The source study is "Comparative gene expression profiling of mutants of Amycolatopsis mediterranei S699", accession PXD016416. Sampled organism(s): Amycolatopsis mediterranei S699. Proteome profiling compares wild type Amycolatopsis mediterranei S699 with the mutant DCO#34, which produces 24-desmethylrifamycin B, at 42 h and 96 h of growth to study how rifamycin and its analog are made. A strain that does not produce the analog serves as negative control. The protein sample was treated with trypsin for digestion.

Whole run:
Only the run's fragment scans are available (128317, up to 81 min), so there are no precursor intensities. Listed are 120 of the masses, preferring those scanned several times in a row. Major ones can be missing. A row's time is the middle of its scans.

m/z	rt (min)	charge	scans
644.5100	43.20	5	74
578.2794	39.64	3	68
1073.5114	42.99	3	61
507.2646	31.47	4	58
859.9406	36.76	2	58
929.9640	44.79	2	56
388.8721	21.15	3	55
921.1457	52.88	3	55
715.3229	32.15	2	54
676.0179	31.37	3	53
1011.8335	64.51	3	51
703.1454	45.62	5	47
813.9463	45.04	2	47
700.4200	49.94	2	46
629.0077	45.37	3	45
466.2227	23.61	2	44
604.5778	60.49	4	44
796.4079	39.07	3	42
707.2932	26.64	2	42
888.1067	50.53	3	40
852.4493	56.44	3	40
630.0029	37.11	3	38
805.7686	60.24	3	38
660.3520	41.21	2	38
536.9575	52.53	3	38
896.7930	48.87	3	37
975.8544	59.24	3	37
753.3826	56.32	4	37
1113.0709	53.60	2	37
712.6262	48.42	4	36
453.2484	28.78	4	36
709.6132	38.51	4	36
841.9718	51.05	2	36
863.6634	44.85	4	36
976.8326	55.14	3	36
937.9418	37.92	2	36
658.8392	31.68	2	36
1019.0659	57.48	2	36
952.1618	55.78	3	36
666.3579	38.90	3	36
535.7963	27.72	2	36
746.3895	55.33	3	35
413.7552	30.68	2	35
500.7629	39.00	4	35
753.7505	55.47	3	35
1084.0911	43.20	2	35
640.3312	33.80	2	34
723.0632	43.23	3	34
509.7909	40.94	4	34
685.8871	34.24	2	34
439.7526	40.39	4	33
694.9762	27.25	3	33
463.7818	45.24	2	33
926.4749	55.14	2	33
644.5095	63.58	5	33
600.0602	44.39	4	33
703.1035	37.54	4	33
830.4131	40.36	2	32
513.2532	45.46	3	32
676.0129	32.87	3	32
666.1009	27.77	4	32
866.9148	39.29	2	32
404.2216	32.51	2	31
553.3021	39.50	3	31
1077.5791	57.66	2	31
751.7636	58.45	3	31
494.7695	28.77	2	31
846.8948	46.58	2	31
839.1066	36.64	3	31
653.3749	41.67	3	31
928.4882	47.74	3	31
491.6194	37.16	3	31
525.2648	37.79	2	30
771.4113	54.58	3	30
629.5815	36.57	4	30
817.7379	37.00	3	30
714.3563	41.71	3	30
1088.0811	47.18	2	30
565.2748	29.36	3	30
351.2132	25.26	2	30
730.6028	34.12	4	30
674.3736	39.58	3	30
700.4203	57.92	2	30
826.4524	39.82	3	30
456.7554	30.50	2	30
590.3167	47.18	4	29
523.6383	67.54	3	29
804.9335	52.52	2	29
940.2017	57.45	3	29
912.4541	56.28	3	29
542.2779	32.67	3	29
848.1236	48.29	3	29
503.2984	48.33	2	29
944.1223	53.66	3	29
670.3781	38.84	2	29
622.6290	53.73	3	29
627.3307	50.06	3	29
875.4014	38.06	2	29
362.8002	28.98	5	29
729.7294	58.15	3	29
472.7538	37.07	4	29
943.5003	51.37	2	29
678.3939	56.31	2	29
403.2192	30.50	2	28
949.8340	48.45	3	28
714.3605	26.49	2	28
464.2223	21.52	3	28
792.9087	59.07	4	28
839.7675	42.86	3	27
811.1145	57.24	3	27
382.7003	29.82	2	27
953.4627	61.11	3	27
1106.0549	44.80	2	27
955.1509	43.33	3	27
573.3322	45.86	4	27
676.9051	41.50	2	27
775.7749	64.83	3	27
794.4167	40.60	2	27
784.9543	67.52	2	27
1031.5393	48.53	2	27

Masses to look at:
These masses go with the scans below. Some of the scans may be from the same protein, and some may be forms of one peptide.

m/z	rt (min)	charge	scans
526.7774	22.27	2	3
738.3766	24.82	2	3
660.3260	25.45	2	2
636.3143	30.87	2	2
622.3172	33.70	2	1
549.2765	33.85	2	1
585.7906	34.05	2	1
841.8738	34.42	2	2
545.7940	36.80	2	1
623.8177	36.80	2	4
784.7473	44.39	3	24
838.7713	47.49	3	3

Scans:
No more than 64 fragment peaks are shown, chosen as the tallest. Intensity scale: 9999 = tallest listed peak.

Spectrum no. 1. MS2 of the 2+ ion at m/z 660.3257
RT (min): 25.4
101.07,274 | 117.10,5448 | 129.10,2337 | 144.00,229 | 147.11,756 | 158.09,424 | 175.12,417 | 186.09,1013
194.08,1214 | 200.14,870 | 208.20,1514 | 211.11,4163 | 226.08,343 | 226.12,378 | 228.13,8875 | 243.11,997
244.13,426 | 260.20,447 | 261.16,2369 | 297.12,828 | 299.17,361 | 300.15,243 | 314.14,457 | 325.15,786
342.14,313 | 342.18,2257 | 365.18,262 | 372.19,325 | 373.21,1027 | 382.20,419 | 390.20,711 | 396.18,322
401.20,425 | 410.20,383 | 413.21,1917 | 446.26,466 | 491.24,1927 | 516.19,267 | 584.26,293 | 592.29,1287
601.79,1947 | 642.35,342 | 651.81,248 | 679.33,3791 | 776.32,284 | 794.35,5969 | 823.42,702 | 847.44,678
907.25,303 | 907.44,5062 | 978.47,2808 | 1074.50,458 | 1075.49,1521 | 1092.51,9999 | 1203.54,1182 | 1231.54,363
Peak assignments:
101.07: Imm-Q
129.10: y1-H2O
147.11: y1
158.09: NA-CO internal
186.09: NA internal
200.14: a2
211.11: b2-NH3
228.13: b2
243.11: QN internal
244.13: y2-NH3
261.16: y2
299.17: NAL internal
300.15: ALD internal
314.14: QNA internal
325.15: b3-NH3
342.18: b3
372.19: y3-H2O
390.20: y3
396.18: b4-NH3
413.21: b4
491.24: y4
592.29: y5
601.79: y11-H2O²⁺
651.81: parent-NH3²⁺
679.33: y6
794.35: y7
907.44: y8
978.47: y9
1074.50: y10-H2O
1075.49: y10-NH3
1092.51: y10
1203.54: y11-NH3
Proposed peptide: VQNALDSTTENK 99%

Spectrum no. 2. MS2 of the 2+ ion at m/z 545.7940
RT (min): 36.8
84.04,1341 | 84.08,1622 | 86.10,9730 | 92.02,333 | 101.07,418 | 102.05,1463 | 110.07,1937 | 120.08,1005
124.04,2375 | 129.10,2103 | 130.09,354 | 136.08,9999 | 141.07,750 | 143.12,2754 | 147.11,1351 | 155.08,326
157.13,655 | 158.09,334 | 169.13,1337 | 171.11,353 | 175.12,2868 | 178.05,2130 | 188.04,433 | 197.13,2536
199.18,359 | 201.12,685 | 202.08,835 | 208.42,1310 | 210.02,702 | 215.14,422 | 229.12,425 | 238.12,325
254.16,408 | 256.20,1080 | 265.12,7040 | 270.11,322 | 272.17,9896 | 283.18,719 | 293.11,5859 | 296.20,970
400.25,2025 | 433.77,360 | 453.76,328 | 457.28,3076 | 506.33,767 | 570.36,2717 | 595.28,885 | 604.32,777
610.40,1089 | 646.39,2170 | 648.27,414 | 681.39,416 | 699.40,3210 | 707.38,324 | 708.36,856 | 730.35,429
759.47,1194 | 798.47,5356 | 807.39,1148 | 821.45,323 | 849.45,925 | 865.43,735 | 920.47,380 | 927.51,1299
Peak assignments:
84.04: Imm-E-H2O
84.08: Imm-K-NH3
86.10: Imm-L/I
102.05: Imm-E
129.10: y1-H2O
130.09: y1-NH3
136.08: Imm-Y
143.12: LG-CO internal
147.11: y1
155.08: GP internal
171.11: LG internal
201.12: EV-CO internal
229.12: EV internal
265.12: a2
293.11: b2
400.25: y4
457.28: y5
570.36: y6
681.39: y7-H2O
699.40: y7
798.47: y8
927.51: y9
Proposed peptide: YEVELGPGVK 99%

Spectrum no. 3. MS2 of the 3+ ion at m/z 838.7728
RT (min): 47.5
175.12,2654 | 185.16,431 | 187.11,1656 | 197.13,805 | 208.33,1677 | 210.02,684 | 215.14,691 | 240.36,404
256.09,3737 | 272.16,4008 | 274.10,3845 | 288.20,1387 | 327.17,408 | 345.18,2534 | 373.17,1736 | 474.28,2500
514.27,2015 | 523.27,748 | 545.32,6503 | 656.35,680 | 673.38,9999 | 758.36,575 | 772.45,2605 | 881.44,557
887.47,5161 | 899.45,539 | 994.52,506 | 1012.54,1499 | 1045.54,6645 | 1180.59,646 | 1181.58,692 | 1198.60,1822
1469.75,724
Peak assignments: -
Proposed peptide: unidentified

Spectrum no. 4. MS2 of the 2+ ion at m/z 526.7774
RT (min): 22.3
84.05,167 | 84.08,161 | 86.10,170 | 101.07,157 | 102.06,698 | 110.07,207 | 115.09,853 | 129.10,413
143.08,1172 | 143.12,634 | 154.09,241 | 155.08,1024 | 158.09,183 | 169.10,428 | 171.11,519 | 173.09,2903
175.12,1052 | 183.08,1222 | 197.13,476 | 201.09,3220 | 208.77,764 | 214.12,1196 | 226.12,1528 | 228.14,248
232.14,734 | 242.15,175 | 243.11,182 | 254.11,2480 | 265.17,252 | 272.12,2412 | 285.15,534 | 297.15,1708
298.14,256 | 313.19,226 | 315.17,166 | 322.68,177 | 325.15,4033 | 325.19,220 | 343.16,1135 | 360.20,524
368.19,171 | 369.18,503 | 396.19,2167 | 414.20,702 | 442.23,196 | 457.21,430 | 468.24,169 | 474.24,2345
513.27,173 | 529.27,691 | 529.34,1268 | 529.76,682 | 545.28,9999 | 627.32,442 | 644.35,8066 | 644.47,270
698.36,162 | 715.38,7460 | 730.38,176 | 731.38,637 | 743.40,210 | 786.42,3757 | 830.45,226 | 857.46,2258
Peak assignments: -
Proposed peptide: no confident match

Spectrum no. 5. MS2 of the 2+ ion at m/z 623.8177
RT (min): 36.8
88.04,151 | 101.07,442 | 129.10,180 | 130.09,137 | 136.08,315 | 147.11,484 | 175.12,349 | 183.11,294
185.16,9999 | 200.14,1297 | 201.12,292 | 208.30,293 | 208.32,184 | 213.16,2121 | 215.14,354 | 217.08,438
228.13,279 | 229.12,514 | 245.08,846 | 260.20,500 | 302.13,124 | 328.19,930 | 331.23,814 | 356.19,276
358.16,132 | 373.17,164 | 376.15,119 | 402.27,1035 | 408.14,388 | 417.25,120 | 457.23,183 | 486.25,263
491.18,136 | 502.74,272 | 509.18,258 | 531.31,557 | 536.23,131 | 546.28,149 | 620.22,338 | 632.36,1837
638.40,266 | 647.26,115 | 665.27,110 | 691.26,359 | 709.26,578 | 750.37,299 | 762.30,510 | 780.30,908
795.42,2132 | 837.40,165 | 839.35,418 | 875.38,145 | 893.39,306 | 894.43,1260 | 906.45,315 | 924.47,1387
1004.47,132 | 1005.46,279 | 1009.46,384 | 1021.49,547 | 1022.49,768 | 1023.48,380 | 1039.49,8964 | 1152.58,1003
Peak assignments: -
Proposed peptide: no peptide assigned

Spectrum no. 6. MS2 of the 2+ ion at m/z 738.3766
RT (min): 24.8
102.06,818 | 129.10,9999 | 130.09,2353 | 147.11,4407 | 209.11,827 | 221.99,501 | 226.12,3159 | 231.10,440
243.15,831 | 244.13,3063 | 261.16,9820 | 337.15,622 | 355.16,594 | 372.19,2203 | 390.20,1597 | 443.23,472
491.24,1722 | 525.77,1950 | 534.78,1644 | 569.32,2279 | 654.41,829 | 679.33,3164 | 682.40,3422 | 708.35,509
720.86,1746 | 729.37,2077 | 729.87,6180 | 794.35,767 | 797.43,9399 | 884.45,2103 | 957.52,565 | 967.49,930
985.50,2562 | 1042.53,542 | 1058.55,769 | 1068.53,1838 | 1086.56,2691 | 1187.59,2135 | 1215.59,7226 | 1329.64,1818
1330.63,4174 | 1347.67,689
Against scan 1, this peptide measures about 156.10 Da heavier. Shared peaks include scan 1's y1, y2, y3, y4, y6 and y7. Shifted by that mass: that scan's b4 to 569.32 (b5 here).
Peak assignments:
102.06: Imm-E
129.10: y1-H2O
130.09: y1-NH3
147.11: y1
231.10: TE internal
243.15: y2-H2O
244.13: y2-NH3
261.16: y2
372.19: y3-H2O
390.20: y3
491.24: y4
534.78: b10-H2O²⁺
569.32: b5
679.33: y6
682.40: b6
729.37: parent-H2O²⁺
729.87: parent-NH3²⁺
794.35: y7
797.43: b7
884.45: b8
967.49: b9-H2O
985.50: b9
1058.55: a10
1068.53: b10-H2O
1086.56: b10
1187.59: a11
1215.59: b11
1329.64: b12
Proposed peptide: RVQNALDSTTENK 99%

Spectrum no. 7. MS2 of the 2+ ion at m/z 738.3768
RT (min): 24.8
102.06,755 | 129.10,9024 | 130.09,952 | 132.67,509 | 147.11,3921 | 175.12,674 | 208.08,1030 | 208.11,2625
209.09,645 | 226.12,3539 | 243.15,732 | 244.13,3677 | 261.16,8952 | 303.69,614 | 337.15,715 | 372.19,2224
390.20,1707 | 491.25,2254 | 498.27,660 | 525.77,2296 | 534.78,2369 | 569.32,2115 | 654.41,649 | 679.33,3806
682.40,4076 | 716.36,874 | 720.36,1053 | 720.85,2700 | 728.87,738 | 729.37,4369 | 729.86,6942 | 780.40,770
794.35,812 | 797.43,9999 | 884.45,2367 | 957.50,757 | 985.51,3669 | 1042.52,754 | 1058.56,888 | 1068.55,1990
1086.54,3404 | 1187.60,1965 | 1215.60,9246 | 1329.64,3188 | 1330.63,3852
Same precursor as scan 6 and at about the same time. The peaks in common include that scan's b11, b12, y1, y2, y3, y4, y6 and y7.
Peak assignments:
102.06: Imm-E
129.10: y1-H2O
130.09: y1-NH3
147.11: y1
243.15: y2-H2O
244.13: y2-NH3
261.16: y2
372.19: y3-H2O
390.20: y3
491.25: y4
498.27: b4
534.78: b10-H2O²⁺
569.32: b5
679.33: y6
682.40: b6
729.37: parent-H2O²⁺
729.86: parent-NH3²⁺
780.40: b7-NH3
794.35: y7
797.43: b7
884.45: b8
985.51: b9
1058.56: a10
1068.55: b10-H2O
1086.54: b10
1187.60: a11
1215.60: b11
1329.64: b12
1330.63: b12 13C
Proposed peptide: RVQNALDSTTENK 99%

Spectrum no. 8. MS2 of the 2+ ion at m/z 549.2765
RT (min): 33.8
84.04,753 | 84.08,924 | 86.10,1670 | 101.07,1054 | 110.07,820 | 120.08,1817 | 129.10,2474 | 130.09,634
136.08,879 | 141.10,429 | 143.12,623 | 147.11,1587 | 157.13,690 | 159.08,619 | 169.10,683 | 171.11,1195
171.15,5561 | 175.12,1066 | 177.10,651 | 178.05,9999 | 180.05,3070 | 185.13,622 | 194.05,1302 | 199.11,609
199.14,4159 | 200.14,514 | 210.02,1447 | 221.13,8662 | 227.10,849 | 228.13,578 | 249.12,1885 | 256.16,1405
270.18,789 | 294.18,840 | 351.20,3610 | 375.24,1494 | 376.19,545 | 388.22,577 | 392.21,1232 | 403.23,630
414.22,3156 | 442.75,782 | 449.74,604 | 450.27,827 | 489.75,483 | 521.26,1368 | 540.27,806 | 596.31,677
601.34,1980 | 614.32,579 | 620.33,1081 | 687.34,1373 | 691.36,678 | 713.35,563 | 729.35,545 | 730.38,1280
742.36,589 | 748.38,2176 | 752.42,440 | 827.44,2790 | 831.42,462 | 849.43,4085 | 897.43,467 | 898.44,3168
Peak assignments:
84.04: Imm-E-H2O
84.08: Imm-K-NH3
120.08: Imm-F
129.10: y1-H2O
130.09: y1-NH3
147.11: y1
221.13: a2
228.13: GAV internal
249.12: b2
392.21: y4
489.75: y10-H2O²⁺
521.26: y5
540.27: parent-H2O²⁺
620.33: y6
691.36: y7
748.38: y8
831.42: y9-H2O
849.43: y9
Proposed peptide: TFTGAVEGTSK 99%
Likely interfering peptide: VVAPEGGVVNR (2+), giving y1 175.12, b2 199.14, b3 270.18, y6 601.34, y7 730.38, y8 827.44

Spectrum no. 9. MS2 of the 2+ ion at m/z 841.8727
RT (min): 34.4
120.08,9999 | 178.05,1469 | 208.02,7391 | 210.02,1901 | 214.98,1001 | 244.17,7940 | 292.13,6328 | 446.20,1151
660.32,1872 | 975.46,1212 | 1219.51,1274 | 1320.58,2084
Peak assignments:
120.08: Imm-F
244.17: y2
292.13: b3
446.20: b5-H2O
660.32: y6
975.46: y9
1320.58: y12
Proposed peptide: SGFATDEDTVTEADPK 90%

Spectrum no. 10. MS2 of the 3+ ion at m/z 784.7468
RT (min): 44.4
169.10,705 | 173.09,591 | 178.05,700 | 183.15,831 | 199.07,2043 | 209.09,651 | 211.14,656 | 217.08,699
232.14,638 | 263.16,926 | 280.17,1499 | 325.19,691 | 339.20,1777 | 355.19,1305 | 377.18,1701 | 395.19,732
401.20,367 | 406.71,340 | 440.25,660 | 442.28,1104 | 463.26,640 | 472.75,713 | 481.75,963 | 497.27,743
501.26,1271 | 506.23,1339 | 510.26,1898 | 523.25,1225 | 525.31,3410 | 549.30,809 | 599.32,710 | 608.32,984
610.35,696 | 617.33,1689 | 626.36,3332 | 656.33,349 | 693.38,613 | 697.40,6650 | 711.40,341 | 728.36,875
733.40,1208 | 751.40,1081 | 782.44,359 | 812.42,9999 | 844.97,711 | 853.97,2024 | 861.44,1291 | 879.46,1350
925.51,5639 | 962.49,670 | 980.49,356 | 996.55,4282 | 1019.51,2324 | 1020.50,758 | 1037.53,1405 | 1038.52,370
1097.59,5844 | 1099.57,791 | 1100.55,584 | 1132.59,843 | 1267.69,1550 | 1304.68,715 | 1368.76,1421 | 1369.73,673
Peak assignments: -
Proposed peptide: none found

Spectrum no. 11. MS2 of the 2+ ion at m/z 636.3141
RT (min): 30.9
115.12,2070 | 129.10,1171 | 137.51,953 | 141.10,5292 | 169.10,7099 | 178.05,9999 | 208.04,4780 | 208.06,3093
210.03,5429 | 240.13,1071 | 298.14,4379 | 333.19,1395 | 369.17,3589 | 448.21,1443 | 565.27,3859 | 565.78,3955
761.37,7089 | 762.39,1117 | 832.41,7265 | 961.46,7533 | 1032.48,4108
Peak assignments:
240.13: b3
298.14: PAE internal
333.19: y3
369.17: APAE internal
448.21: y4
565.27: y11²⁺
565.78: y11²⁺ 13C
761.37: y7
832.41: y8
961.46: y9
1032.48: y10
Proposed peptide: AAPAEAAELDSAR 99%

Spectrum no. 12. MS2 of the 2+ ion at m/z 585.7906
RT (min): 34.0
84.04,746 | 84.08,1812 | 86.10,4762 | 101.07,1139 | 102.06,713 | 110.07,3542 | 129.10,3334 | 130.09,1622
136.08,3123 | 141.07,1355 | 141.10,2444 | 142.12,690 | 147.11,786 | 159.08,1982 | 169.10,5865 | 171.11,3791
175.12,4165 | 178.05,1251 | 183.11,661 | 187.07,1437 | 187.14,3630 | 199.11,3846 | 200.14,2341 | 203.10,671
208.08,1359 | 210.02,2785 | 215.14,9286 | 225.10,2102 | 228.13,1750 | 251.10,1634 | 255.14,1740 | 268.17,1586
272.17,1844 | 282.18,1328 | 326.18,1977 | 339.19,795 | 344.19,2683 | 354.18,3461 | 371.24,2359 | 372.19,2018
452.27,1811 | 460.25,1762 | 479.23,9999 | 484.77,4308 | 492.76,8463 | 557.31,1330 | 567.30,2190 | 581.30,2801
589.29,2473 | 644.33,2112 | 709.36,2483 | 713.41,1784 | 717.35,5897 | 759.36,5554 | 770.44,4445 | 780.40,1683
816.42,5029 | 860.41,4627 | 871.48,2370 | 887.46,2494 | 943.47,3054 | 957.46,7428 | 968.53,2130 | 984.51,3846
Peak assignments:
84.04: Imm-E-H2O
101.07: Imm-Q
102.06: Imm-E
159.08: a2
175.12: y1
187.07: b2
268.17: PAV internal
372.19: y3-NH3
460.25: y4
492.76: y9²⁺
589.29: y5
717.35: y6
816.42: y7
887.46: y8
984.51: y9
Proposed peptide: GEPAVQEAVDR 99%
Likely interfering peptide: ITPTDSADVPR (2+), giving b2 215.14, y2 272.17, y3 371.24, y5 557.31, y6 644.33, y7 759.36, y8 860.41, y9 957.46

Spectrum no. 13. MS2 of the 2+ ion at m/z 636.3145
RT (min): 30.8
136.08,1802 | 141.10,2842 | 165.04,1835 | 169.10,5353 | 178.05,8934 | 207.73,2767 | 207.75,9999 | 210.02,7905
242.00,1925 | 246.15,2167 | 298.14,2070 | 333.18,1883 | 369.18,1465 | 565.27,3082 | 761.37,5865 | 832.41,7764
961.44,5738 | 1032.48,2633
Same precursor as scan 11 and at about the same time. The peaks in common include scan 11's y3, y7, y8, y9, y10 and y11²⁺.
Peak assignments:
246.15: y2
298.14: PAE internal
333.18: y3
565.27: y11²⁺
761.37: y7
832.41: y8
961.44: y9
1032.48: y10
Proposed peptide: AAPAEAAELDSAR 99%

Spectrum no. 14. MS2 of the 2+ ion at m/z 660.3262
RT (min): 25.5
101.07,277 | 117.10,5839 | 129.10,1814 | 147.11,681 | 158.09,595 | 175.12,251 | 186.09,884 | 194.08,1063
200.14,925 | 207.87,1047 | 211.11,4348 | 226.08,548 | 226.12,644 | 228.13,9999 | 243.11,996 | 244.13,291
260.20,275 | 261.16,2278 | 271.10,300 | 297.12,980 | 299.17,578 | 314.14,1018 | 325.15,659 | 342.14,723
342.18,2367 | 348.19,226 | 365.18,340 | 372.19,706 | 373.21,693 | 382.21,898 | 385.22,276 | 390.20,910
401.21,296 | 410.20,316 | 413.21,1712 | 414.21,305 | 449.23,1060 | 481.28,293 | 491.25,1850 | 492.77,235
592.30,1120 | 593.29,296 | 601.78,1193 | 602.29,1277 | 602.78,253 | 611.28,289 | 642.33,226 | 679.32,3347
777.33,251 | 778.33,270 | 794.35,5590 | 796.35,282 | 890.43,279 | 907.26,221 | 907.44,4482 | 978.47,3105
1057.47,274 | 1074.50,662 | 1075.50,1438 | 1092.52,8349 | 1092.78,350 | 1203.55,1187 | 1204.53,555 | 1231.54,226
The same precursor as scan 1 and at about the same time. The peaks in common include scan 1's y3, y4, y5, y6, y7, y8, y9 and y10.
Peak assignments:
101.07: Imm-Q
129.10: y1-H2O
147.11: y1
158.09: NA-CO internal
186.09: NA internal
200.14: a2
211.11: b2-NH3
228.13: b2
243.11: QN internal
244.13: y2-NH3
261.16: y2
299.17: NAL internal
314.14: QNA internal
325.15: b3-NH3
342.18: b3
372.19: y3-H2O
385.22: a4
390.20: y3
413.21: b4
491.25: y4
592.30: y5
601.78: y11-H2O²⁺
602.29: y11-H2O²⁺ 13C
679.32: y6
777.33: y7-NH3
794.35: y7
907.44: y8
978.47: y9
1074.50: y10-H2O
1075.50: y10-NH3
1092.52: y10
1203.55: y11-NH3
Proposed peptide: VQNALDSTTENK 99%

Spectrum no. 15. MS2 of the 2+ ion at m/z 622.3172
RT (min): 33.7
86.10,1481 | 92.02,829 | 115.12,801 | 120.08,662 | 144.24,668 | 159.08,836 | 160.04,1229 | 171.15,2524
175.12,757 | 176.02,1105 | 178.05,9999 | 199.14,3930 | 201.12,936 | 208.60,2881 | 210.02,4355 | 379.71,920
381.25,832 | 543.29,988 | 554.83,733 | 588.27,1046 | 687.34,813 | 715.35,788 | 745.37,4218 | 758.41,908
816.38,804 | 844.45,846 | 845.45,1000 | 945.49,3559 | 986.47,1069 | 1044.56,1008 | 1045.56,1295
Peak assignments:
86.10: Imm-L/I
159.08: b2
175.12: y1
543.29: y10²⁺
588.27: y5
687.34: y6
816.38: y7
Proposed peptide: SAVGIEVPNSDR 90%

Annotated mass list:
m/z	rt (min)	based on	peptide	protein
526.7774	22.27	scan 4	not assigned	-
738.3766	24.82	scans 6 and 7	RVQNALDSTTENK	TetR family transcriptional regulator (A0A9R0U6H8)
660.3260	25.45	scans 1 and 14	VQNALDSTTENK	TetR family transcriptional regulator (A0A9R0U6H8)
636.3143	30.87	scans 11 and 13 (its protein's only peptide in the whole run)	AAPAEAAELDSAR	SARP family transcriptional regulator (A0A9R0P721) (rests on one peptide)
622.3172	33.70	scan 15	SAVGIEVPNSDR	DNA segregation ATPase FtsK/SpoIIIE (A0A9R0P236)
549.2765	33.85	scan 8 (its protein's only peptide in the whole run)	TFTGAVEGTSK	DUF3224 domain-containing protein (A0A9R0P3Q3) (rests on one peptide)
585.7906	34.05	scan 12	GEPAVQEAVDR	TetR family transcriptional regulator (A0A9R0U6H8)
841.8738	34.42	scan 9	SGFATDEDTVTEADPK	DNA segregation ATPase FtsK/SpoIIIE (A0A9R0P236)
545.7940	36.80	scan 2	YEVELGPGVK	DNA segregation ATPase FtsK/SpoIIIE (A0A9R0P236)
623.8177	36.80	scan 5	not assigned	-
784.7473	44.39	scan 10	not assigned	-
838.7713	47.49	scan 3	not assigned	-

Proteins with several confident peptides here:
- Scans 1, 6, 7, 12 and 14: 3 peptides of TetR family transcriptional regulator (RAM_05670, A0A9R0U6H8). These scans cover residues 80-92 and 123-133 of its 208 residues.
- Scans 2, 9 and 15: 3 peptides of DNA segregation ATPase FtsK/SpoIIIE (RAM_32265, A0A9R0P236). These scans cover residues 249-264, 385-394 and 424-435 of its 829 residues.